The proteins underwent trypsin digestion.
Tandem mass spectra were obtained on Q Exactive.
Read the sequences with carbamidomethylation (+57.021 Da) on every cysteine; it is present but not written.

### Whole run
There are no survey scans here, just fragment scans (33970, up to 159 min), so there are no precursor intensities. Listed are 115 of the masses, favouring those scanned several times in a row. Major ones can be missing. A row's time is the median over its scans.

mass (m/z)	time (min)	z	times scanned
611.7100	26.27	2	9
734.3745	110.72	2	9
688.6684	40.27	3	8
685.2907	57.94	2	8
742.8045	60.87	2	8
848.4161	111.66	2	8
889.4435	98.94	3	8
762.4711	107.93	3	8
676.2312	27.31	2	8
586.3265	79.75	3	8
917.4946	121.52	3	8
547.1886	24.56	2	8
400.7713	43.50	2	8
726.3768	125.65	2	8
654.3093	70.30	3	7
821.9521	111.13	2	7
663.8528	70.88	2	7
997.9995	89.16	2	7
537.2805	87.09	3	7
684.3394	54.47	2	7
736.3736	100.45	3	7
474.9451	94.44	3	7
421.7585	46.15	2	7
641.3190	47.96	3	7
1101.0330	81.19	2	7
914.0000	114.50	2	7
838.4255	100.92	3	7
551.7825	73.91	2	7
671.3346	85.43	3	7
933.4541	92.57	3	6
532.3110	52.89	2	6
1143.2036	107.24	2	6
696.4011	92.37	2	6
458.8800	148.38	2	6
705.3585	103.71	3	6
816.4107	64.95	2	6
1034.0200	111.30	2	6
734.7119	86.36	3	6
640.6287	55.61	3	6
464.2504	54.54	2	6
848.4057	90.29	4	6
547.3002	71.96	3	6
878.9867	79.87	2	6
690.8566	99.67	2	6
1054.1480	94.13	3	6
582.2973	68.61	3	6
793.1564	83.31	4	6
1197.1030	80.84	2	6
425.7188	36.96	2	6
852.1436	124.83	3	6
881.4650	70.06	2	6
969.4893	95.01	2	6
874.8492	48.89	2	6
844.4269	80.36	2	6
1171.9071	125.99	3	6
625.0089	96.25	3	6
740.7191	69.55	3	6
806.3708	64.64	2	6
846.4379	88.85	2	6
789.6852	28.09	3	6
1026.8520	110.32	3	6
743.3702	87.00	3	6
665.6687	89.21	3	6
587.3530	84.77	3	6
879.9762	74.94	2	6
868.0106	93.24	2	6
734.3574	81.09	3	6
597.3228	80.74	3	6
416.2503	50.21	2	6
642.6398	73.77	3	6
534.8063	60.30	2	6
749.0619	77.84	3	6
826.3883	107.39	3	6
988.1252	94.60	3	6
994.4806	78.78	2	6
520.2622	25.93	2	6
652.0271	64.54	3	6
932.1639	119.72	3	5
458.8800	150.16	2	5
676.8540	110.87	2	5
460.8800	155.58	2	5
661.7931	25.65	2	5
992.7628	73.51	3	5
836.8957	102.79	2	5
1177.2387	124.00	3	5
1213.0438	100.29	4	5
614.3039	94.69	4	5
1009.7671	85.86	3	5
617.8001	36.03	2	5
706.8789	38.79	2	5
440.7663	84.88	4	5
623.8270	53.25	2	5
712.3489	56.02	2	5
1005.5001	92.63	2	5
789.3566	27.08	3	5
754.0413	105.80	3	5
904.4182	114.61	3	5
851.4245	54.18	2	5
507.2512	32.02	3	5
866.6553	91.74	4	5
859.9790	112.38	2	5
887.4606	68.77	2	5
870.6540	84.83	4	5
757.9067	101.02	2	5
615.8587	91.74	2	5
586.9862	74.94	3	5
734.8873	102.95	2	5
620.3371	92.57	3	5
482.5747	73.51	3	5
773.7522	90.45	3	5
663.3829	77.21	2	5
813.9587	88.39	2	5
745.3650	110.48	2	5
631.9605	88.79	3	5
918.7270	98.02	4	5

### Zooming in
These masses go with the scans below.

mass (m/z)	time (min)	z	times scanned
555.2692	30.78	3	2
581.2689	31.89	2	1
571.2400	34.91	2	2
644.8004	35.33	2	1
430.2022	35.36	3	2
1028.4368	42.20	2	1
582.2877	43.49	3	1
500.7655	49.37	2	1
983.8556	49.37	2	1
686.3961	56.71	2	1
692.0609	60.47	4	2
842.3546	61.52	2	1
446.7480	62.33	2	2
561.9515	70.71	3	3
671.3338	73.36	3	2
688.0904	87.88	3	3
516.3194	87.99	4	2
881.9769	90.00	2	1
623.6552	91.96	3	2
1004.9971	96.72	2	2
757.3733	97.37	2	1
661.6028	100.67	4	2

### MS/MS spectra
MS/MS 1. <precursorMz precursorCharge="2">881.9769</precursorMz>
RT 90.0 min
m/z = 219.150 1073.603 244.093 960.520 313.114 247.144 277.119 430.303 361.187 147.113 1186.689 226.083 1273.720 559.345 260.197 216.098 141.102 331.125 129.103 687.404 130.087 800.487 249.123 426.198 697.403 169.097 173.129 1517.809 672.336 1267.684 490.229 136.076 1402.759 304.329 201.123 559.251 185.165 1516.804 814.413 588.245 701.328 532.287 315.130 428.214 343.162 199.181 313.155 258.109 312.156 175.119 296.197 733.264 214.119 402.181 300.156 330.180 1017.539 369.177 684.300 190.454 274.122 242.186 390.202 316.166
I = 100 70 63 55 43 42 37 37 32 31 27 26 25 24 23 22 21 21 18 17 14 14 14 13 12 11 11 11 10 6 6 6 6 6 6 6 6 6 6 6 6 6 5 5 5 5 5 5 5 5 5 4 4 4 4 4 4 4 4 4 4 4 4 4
Plausible peptides:
  FVNESILCLQEGILK (confidence 99%)
Peak assignments: 219.150 = a2; 1073.603 = y9; 244.093 = internal NE; 960.520 = y8; 313.114 = internal NES-18; 247.144 = b2; 430.303 = y4; 361.187 = b3; 147.113 = y1; 1186.689 = y10; 226.083 = internal NE-18; 1273.720 = y11; 559.345 = y5; 260.197 = y2; 216.098 = internal NE-28; 331.125 = internal NES; 129.103 = y1-18; 687.404 = y6; 130.087 = y1-17; 800.487 = y7; 173.129 = internal SI-28; 1517.809 = y13 isotope; 672.336 = b6-18; 490.229 = b4; 1402.759 = y12; 201.123 = internal SI; 559.251 = b5-18; 1516.804 = y13; 315.130 = internal QEG; 428.214 = internal LQEG; 343.162 = internal VNE; 258.109 = internal QE; 214.119 = internal VN; 402.181 = internal CLQ; 300.156 = internal EGI; 274.122 = internal LC; 242.186 = y2-18

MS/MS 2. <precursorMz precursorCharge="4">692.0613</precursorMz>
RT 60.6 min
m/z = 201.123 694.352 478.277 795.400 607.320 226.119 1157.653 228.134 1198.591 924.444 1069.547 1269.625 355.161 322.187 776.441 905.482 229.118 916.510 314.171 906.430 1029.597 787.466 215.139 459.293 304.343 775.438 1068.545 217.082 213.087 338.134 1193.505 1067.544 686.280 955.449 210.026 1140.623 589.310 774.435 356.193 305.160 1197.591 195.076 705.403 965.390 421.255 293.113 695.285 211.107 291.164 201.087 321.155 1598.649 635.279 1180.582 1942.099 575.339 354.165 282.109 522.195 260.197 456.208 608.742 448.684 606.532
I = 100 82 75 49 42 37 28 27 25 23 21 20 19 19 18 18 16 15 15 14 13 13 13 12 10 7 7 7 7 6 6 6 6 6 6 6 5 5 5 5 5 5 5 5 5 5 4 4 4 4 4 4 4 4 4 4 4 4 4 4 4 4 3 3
Plausible peptides:
  DLPDGHDGWQAHDATPQETSEGVFR (confidence 90%)
Peak assignments: 201.123 = a2; 694.352 = y6; 478.277 = y4; 795.400 = y7; 607.320 = y5; 226.119 = internal PQ; 924.444 = y8; 355.161 = internal PQE; 322.187 = y2; 229.118 = b2; 906.430 = y8-18; 217.082 = internal SE; 213.087 = internal PD; 589.310 = y5-18; 305.160 = y2-17; 421.255 = y3; 211.107 = b2-18; 1598.649 = b15-18; 635.279 = b6; 522.195 = internal PDGHD; 456.208 = internal TPQE

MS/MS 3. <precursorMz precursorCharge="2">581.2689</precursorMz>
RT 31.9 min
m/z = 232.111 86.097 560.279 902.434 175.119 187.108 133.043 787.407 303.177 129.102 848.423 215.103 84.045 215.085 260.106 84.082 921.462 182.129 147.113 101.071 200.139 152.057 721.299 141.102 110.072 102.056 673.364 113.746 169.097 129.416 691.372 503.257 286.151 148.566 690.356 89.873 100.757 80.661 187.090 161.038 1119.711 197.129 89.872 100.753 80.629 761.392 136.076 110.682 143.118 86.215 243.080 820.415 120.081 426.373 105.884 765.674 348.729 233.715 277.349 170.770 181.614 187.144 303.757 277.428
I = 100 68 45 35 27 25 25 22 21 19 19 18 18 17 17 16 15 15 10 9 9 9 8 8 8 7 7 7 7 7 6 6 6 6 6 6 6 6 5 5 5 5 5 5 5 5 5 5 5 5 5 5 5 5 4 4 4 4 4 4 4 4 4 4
Plausible peptides:
  CVDNLGAEQR (confidence 99%)
Peak assignments: 232.111 = a2; 86.097 = immonium L/I; 560.279 = y5; 902.434 = y8; 175.119 = y1; 187.108 = internal VD-28; 133.043 = a1; 787.407 = y7; 303.177 = y2; 215.103 = internal VD; 84.045 = immonium E-18; 260.106 = b2; 101.071 = immonium Q; 102.056 = immonium E; 673.364 = y6; 503.257 = y4; 286.151 = y2-17

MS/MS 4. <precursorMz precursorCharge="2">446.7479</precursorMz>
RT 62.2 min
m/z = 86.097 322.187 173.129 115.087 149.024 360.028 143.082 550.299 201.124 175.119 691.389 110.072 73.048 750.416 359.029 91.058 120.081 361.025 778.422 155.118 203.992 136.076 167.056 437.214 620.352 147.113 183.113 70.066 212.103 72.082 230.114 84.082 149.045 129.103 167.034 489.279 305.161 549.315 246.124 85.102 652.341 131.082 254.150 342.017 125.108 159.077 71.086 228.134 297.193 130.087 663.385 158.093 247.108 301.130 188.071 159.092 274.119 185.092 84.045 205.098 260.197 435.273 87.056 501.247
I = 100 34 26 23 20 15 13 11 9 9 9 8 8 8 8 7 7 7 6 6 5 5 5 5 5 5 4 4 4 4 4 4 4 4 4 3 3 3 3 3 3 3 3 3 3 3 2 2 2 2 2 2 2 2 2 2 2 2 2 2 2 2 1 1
Plausible peptides:
  AASIIDFR (confidence 99%)
Peak assignments: 86.097 = immonium L/I; 322.187 = y2; 173.129 = internal SI-28; 115.087 = a2; 143.082 = b2; 550.299 = y4; 201.124 = internal SI; 175.119 = y1; 750.416 = y6; 120.081 = immonium F; 437.214 = y3; 183.113 = internal SI-18; 212.103 = b3-18; 230.114 = b3; 305.161 = y2-17; 131.082 = internal AS-28; 159.077 = internal AS; 663.385 = y5; 158.093 = y1-17

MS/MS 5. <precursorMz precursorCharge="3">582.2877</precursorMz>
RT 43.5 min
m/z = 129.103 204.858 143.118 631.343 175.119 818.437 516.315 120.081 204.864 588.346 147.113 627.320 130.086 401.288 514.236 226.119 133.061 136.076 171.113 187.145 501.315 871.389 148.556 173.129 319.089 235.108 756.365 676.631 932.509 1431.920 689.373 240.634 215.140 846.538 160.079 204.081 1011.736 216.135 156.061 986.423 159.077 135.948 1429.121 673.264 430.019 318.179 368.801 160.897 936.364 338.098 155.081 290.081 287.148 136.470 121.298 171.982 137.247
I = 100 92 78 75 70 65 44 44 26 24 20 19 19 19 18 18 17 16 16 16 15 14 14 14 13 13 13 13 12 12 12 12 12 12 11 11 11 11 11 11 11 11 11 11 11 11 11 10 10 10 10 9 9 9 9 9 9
Plausible peptides:
  QRDNLEDDKDDLIR (confidence 99%)
Peak assignments: 631.343 = y5; 175.119 = y1; 516.315 = y4; 627.320 = b5; 401.288 = y3; 514.236 = b4; 871.389 = b7; 756.365 = b6; 986.423 = b8

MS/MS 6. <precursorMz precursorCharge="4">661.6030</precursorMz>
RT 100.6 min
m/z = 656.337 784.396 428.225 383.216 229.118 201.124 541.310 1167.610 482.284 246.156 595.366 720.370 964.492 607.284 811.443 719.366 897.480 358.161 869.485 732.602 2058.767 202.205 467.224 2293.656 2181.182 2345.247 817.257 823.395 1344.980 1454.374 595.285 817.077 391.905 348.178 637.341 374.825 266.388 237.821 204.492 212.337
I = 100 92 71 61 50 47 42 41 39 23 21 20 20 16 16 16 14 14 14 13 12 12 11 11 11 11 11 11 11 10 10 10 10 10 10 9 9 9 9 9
Plausible peptides:
  RGVDLDQLLDLTHDQLTDLVHAR (confidence 99%)
Peak assignments: 656.337 = b6; 784.396 = b7; 428.225 = b4; 383.216 = y3; 229.118 = internal DL; 201.124 = internal DL-28; 541.310 = b5; 1167.610 = y10; 482.284 = y4; 246.156 = y2; 595.366 = y5; 811.443 = y7; 897.480 = b8; 869.485 = a8; 467.224 = internal DLTH

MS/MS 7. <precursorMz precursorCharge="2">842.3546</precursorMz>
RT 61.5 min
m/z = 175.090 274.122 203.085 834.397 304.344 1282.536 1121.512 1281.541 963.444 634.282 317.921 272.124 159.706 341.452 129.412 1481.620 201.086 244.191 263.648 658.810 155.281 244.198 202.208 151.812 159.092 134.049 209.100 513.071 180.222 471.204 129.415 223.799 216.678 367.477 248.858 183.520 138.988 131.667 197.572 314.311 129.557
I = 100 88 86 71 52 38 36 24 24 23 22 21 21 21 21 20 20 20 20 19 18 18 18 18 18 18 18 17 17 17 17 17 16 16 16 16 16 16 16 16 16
Plausible peptides:
  MAAECSAESLGDEWK (confidence 99%)
Peak assignments: 175.090 = a2; 274.122 = b3; 203.085 = b2; 834.397 = y7; 1121.512 = y10; 1281.541 = y11; 963.444 = y8; 634.282 = y5; 272.124 = internal AAE; 1481.620 = y13; 201.086 = internal AE; 159.092 = immonium W

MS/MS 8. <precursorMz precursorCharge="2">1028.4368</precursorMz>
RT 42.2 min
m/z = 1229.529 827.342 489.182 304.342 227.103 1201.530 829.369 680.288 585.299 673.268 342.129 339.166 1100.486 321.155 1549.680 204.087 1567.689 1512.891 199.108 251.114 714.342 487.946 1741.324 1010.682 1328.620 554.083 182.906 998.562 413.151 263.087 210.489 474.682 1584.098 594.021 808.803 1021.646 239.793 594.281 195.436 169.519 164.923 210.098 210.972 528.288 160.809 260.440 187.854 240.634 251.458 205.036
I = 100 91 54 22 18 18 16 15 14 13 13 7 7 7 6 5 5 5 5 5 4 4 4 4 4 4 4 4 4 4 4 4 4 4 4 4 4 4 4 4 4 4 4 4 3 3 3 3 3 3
Plausible peptides:
  REIADEDAEAEPGPSPEDE (confidence 90%)
Peak assignments: 1229.529 = b11; 827.342 = y8; 489.182 = y4; 227.103 = internal EP; 1201.530 = a11; 829.369 = b7; 585.299 = b5; 673.268 = y6; 342.129 = internal PED; 339.166 = internal PGPS; 1100.486 = b10; 1549.680 = b15-18; 1567.689 = b15; 199.108 = internal EP-28; 714.342 = b6; 263.087 = y2

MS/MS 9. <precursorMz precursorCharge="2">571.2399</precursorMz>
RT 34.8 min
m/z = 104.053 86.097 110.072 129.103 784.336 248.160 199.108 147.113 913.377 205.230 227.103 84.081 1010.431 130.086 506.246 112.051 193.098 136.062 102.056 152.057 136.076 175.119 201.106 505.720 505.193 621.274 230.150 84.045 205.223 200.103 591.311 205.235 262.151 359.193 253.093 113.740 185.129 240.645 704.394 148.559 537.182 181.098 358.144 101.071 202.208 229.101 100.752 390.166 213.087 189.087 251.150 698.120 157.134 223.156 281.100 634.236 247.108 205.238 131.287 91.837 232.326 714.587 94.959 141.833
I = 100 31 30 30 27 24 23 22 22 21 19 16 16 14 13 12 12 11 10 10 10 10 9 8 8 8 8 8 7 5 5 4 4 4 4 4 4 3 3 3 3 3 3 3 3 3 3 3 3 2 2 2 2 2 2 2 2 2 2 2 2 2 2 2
Plausible peptides:
  MPEYDEETK (confidence 99%)
Peak assignments: 104.053 = immonium M; 129.103 = y1-18; 784.336 = y6; 248.160 = y2; 199.108 = internal PE-28; 147.113 = y1; 913.377 = y7; 227.103 = internal PE; 84.081 = immonium K-17; 1010.431 = y8; 130.086 = y1-17; 506.246 = y4; 102.056 = immonium E; 136.076 = immonium Y; 201.106 = a2; 505.720 = y8^2; 505.193 = internal PEYD; 621.274 = y5; 230.150 = y2-18; 84.045 = immonium E-18; 359.193 = y3-18; 537.182 = internal EYDE; 358.144 = b3; 229.101 = b2; 390.166 = internal PEY; 634.236 = internal PEYDE

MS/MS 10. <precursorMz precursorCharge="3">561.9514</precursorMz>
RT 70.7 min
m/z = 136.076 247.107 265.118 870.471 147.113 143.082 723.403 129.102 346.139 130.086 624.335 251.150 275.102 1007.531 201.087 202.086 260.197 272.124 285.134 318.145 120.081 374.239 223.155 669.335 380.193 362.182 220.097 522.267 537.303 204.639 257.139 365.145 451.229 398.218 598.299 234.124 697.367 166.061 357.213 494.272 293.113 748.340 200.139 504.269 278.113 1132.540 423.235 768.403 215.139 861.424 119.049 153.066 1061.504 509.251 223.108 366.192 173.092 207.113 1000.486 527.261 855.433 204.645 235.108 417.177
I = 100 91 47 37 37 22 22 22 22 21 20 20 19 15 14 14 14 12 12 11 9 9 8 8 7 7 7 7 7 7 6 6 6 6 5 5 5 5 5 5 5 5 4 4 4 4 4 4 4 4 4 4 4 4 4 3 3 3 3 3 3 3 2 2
Plausible peptides: not identified

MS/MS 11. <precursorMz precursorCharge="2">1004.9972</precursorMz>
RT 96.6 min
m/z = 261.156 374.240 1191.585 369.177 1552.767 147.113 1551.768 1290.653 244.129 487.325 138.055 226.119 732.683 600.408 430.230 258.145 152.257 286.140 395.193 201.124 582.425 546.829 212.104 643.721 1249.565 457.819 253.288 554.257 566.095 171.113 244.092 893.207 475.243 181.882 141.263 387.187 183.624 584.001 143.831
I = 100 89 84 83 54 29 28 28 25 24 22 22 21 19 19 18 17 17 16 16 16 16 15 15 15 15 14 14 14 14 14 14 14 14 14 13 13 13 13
Plausible peptides:
  DGLTAGGFVGCMNELIINK (confidence 99%)
Peak assignments: 261.156 = y2; 374.240 = y3; 1191.585 = y10; 369.177 = b4-18; 147.113 = y1; 1551.768 = y14; 1290.653 = y11; 244.129 = y2-17; 487.325 = y4; 600.408 = y5; 258.145 = a3; 286.140 = b3; 554.257 = b7-18; 171.113 = internal GL; 244.092 = internal NE; 387.187 = b4

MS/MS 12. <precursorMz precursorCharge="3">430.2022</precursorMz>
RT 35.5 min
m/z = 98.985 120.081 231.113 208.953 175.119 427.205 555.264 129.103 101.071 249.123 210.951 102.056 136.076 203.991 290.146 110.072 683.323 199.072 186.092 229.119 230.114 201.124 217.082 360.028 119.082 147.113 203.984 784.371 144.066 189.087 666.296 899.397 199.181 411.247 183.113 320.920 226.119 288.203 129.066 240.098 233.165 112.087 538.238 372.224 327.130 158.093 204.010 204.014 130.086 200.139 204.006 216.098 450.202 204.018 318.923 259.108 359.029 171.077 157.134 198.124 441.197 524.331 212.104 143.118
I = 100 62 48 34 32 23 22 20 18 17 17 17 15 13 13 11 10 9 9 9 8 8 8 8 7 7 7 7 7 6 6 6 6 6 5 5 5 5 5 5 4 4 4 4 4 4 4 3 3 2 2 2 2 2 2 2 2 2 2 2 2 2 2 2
Plausible peptides:
  EFLDTQQHDR (confidence 99%)
Peak assignments: 120.081 = immonium F; 175.119 = y1; 427.205 = y3; 555.264 = y4; 101.071 = immonium Q; 249.123 = a2; 102.056 = a1; 290.146 = y2; 110.072 = immonium H; 683.323 = y5; 784.371 = y6; 666.296 = y5-17; 899.397 = y7; 112.087 = immonium R-17; 538.238 = y4-17; 158.093 = y1-17; 450.202 = y7^2; 259.108 = b2-18; 441.197 = y7-18^2

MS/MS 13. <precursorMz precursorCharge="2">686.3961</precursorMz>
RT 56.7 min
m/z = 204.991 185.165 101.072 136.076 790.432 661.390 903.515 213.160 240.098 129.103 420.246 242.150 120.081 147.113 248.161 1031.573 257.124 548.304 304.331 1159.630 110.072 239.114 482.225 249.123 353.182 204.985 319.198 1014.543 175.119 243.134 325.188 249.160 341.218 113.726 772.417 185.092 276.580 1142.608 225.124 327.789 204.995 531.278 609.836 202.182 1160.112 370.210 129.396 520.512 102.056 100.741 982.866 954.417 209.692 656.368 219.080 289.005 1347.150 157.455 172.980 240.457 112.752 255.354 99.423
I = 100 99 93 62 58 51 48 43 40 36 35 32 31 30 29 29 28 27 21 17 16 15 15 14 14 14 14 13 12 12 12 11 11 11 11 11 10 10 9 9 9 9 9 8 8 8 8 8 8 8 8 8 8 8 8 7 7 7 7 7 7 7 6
Plausible peptides:
  VLQQLELQTATK (confidence 99%)
Peak assignments: 185.165 = a2; 101.072 = immonium Q; 790.432 = y7; 661.390 = y6; 903.515 = y8; 213.160 = b2; 129.103 = y1-18; 420.246 = y4; 242.150 = internal LQ; 147.113 = y1; 248.161 = y2; 1031.573 = y9; 257.124 = internal QQ; 548.304 = y5; 1159.630 = y10; 319.198 = y3; 1014.543 = y9-17; 243.134 = internal LE; 341.218 = b3; 772.417 = y7-18; 1142.608 = y10-17; 225.124 = internal LE-18; 531.278 = y5-17; 370.210 = internal LQQ; 102.056 = immonium E

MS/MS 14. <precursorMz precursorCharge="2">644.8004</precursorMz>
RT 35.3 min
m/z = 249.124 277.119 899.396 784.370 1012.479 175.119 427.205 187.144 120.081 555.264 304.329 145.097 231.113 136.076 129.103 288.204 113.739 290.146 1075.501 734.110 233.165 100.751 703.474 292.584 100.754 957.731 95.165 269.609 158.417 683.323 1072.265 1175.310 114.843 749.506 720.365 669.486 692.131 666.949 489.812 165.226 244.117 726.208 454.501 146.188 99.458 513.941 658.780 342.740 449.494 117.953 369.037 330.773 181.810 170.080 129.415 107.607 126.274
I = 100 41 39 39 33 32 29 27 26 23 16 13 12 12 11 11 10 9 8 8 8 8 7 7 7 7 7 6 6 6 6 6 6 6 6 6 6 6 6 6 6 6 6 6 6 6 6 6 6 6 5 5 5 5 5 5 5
Same neutral mass as scan 12, at another charge and at about the same time. The peaks in common include scan 12's y1, y2, y3, y4, y5, y6 and y7.
Plausible peptides:
  EFLDTQQHDR (confidence 99%)
Peak assignments: 249.124 = a2; 277.119 = b2; 899.396 = y7; 784.370 = y6; 1012.479 = y8; 175.119 = y1; 427.205 = y3; 120.081 = immonium F; 555.264 = y4; 290.146 = y2; 683.323 = y5

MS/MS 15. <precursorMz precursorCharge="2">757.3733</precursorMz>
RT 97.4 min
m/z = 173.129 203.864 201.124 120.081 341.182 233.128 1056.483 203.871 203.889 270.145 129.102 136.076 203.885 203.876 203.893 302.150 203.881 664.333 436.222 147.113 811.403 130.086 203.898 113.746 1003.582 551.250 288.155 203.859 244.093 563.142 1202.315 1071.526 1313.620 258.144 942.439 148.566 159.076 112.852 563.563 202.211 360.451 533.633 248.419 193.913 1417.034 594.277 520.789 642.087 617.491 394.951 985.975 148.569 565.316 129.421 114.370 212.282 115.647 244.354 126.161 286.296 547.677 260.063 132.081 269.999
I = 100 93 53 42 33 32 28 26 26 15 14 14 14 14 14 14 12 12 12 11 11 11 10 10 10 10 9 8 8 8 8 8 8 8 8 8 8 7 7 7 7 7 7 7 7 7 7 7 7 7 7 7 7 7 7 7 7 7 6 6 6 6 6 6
Plausible peptides:
  SLSAVNMFLDSMAK (confidence 99%)
Peak assignments: 173.129 = a2; 201.124 = b2; 120.081 = immonium F; 341.182 = b4-18; 1056.483 = y9; 270.145 = b3-18; 129.102 = y1-18; 664.333 = y6; 436.222 = y4; 147.113 = y1; 811.403 = y7; 130.086 = y1-17; 551.250 = y5; 288.155 = b3; 1313.620 = y12; 258.144 = internal SAV; 942.439 = y8

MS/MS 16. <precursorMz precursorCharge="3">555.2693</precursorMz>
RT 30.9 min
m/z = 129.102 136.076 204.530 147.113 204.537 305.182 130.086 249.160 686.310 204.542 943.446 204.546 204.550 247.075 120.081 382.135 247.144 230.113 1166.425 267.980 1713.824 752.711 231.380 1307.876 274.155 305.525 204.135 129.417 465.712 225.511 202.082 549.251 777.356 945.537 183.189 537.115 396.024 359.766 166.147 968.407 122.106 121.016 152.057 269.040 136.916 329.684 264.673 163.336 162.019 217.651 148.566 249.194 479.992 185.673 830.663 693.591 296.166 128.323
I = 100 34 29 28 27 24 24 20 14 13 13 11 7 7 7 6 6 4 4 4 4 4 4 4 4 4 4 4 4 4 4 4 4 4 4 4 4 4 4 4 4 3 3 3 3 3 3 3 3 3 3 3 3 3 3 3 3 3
Plausible peptides:
  KYLSNDGSLHEDTGK (confidence 90%)
Peak assignments: 129.102 = y1-18; 136.076 = immonium Y; 147.113 = y1; 305.182 = y3; 130.086 = y1-17; 686.310 = y6; 943.446 = y9; 382.135 = internal HED; 274.155 = b2-18; 204.135 = y2; 549.251 = y5

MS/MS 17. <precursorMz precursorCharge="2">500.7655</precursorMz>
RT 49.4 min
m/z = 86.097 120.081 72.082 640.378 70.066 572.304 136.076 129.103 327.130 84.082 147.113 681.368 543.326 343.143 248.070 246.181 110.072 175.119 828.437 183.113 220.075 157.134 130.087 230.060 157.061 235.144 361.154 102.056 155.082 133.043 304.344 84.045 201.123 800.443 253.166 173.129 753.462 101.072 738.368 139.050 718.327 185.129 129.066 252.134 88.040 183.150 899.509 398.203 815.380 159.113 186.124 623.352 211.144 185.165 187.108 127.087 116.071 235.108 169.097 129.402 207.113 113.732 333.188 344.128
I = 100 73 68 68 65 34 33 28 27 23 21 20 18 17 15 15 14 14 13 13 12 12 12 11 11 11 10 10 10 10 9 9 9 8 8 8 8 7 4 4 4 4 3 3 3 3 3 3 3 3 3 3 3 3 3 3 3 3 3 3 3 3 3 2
Plausible peptides:
  CSLPPLTGR (confidence 98%)
Peak assignments: 86.097 = immonium L/I; 640.378 = y6; 70.066 = immonium P; 543.326 = y5; 343.143 = b3-18; 248.070 = b2; 175.119 = y1; 220.075 = a2; 230.060 = b2-18; 361.154 = b3; 133.043 = a1; 753.462 = y7; 623.352 = y6-17; 333.188 = y3

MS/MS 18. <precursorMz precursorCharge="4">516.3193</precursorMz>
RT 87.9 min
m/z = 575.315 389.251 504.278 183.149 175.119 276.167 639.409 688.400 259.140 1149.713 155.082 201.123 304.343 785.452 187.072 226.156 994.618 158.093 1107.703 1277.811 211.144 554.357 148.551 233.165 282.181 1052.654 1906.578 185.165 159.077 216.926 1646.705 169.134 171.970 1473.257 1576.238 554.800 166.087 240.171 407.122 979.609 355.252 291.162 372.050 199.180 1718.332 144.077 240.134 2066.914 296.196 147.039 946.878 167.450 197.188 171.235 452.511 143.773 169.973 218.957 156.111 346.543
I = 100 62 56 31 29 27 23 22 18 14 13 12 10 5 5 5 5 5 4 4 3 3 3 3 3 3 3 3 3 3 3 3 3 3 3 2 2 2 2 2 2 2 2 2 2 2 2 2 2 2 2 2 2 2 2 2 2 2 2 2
Plausible peptides:
  KPGFIRPVVLLGPIADITR (confidence 99%)
Peak assignments: 575.315 = y5; 389.251 = y3; 504.278 = y4; 183.149 = internal PI-28; 175.119 = y1; 276.167 = y2; 639.409 = b12^2; 688.400 = y6; 259.140 = y2-17; 155.082 = internal PG; 785.452 = y7; 187.072 = internal AD; 226.156 = b2; 994.618 = b9; 158.093 = y1-17; 1107.703 = b10; 1277.811 = b12; 211.144 = internal PI; 554.357 = b10^2; 282.181 = internal PIA; 159.077 = internal AD-28; 296.196 = internal PVV

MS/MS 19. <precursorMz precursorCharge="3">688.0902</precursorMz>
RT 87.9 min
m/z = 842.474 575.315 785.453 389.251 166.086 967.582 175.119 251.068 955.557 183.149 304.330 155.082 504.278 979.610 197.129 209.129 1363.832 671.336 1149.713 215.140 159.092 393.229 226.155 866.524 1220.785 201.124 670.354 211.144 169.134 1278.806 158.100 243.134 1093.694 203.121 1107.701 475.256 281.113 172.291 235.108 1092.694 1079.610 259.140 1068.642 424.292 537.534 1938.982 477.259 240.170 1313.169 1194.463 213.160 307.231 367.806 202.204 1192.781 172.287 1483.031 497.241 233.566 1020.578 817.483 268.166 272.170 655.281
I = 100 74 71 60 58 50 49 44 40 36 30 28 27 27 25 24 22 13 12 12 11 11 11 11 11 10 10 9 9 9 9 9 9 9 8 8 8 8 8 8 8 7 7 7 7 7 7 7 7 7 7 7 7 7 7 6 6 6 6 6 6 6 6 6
The same neutral mass as scan 18, at another charge and at about the same time. Recurring here: scan 18's b2, b10, y1, y3, y4, y5 and y7.
Plausible peptides:
  KPGFIRPVVLLGPIADITR (confidence 99%)
Peak assignments: 842.474 = y8; 575.315 = y5; 785.453 = y7; 389.251 = y3; 967.582 = y18^2; 175.119 = y1; 955.557 = y9; 183.149 = internal PI-28; 155.082 = internal PG; 504.278 = y4; 197.129 = internal PV; 209.129 = b2-17; 1363.832 = y13; 215.140 = internal IT; 393.229 = y7^2; 226.155 = b2; 1220.785 = b11; 211.144 = internal PI; 169.134 = internal PV-28; 1107.701 = b10; 259.140 = y2-17; 1068.642 = y10; 213.160 = internal VL; 268.166 = internal LGP; 272.170 = b5^2

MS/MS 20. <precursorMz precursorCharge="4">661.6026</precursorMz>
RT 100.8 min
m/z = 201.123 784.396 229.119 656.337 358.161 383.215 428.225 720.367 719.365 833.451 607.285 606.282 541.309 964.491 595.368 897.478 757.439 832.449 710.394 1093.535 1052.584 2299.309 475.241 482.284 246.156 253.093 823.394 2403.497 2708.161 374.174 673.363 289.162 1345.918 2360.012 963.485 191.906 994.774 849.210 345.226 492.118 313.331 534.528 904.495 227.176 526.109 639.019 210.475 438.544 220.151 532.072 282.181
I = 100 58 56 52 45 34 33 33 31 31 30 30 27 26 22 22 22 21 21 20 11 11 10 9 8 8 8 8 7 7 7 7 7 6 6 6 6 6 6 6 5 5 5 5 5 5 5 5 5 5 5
The same precursor as scan 6 and at about the same time. Recurring here: that scan's b5, b6, b7, b8, y2, y3, y4 and y5.
Plausible peptides:
  RGVDLDQLLDLTHDQLTDLVHAR (confidence 99%)
Peak assignments: 784.396 = b7; 656.337 = b6; 383.215 = y3; 428.225 = b4; 541.309 = b5; 595.368 = y5; 897.478 = b8; 710.394 = y6; 1052.584 = y9; 482.284 = y4; 246.156 = y2

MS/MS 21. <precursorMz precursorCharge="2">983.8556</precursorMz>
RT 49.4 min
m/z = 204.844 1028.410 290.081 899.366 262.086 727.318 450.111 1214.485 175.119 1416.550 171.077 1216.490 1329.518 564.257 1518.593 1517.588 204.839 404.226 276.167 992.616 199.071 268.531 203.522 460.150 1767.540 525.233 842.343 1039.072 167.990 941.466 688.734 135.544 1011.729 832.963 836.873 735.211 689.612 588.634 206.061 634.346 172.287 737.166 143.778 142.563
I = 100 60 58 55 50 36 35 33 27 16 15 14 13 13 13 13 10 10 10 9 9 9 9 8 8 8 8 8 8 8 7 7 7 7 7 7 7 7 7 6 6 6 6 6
Plausible peptides:
  CECTSDWEGDYCQTR (confidence 99%)
Peak assignments: 1028.410 = y8; 290.081 = b2; 899.366 = y7; 262.086 = a2; 727.318 = y5; 450.111 = b3; 1214.485 = y9; 175.119 = y1; 1416.550 = y11; 1329.518 = y10; 564.257 = y4; 1518.593 = y12 isotope; 1517.588 = y12; 404.226 = y3; 276.167 = y2; 842.343 = y6; 735.211 = b6-18

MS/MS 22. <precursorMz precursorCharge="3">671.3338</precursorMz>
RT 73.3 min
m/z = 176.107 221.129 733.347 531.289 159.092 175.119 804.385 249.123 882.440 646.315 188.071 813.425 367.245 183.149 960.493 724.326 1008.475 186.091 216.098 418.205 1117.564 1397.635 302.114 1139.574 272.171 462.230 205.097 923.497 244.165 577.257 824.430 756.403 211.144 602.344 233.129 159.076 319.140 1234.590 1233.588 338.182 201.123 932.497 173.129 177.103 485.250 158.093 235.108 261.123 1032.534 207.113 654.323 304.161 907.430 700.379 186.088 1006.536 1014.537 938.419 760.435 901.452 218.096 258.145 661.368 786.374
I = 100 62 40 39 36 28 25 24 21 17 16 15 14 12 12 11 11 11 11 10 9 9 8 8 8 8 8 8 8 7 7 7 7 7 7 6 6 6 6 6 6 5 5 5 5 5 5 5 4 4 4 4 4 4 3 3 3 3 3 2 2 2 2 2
Plausible peptides:
  FTPLRPYEGFASDLNER (confidence 99%)
Peak assignments: 221.129 = a2; 733.347 = y6; 531.289 = y4; 175.119 = y1; 804.385 = y7; 249.123 = b2; 882.440 = y15^2; 646.315 = y5; 367.245 = internal PLR; 1008.475 = y9; 418.205 = y3; 1397.635 = y12; 756.403 = internal PLRPYE; 158.093 = y1-17; 304.161 = y2; 786.374 = y7-18
Probable second peptide in the scan: TVHFPSGDTMDVFDASER [z=3] - 201.123 = b2; 338.182 = b3; 462.230 = y4; 485.250 = b4; 577.257 = y5; 724.326 = y6; 938.419 = y8

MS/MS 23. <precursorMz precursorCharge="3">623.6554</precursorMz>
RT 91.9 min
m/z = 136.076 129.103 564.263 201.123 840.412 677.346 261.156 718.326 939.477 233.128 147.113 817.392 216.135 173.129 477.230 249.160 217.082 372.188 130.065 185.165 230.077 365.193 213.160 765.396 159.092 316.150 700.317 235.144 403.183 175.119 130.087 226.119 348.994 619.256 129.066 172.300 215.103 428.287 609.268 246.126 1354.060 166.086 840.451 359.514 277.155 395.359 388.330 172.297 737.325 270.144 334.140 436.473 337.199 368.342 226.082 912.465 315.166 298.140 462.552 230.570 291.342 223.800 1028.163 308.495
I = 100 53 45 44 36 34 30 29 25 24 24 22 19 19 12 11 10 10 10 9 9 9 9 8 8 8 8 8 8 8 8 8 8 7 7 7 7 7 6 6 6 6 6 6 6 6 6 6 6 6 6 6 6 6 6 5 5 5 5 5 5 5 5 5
Plausible peptides:
  VTSDVTDVIVYLSSENK (confidence 99%)
Peak assignments: 136.076 = immonium Y; 129.103 = y1-18; 564.263 = y5; 201.123 = b2; 840.412 = y7; 677.346 = y6; 261.156 = y2; 718.326 = b7; 939.477 = y8; 147.113 = y1; 817.392 = b8; 173.129 = a2; 477.230 = y4; 249.160 = internal YL-28; 217.082 = internal TD; 372.188 = y3-18; 185.165 = internal VI-28; 213.160 = internal VI; 316.150 = internal DVT; 700.317 = b7-18; 403.183 = b4; 130.087 = y1-17; 215.103 = internal DV; 277.155 = internal YL; 270.144 = b3-18; 912.465 = b9-18; 298.140 = internal DVT-18

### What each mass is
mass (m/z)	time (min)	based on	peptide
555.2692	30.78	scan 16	KYLSNDGSLHEDTGK
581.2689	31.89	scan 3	CVDNLGAEQR
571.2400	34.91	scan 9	MPEYDEETK
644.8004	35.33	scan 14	EFLDTQQHDR
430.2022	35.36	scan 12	EFLDTQQHDR
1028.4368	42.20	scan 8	REIADEDAEAEPGPSPEDE
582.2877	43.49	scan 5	QRDNLEDDKDDLIR
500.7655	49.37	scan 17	CSLPPLTGR
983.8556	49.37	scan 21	CECTSDWEGDYCQTR
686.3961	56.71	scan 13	VLQQLELQTATK
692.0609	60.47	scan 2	DLPDGHDGWQAHDATPQETSEGVFR
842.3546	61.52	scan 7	MAAECSAESLGDEWK
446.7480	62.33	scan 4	AASIIDFR
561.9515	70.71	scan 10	no label
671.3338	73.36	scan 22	FTPLRPYEGFASDLNER
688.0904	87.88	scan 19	KPGFIRPVVLLGPIADITR
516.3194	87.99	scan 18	KPGFIRPVVLLGPIADITR
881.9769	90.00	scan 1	FVNESILCLQEGILK
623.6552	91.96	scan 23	VTSDVTDVIVYLSSENK
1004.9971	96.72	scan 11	DGLTAGGFVGCMNELIINK
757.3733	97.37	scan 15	SLSAVNMFLDSMAK
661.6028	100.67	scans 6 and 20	RGVDLDQLLDLTHDQLTDLVHAR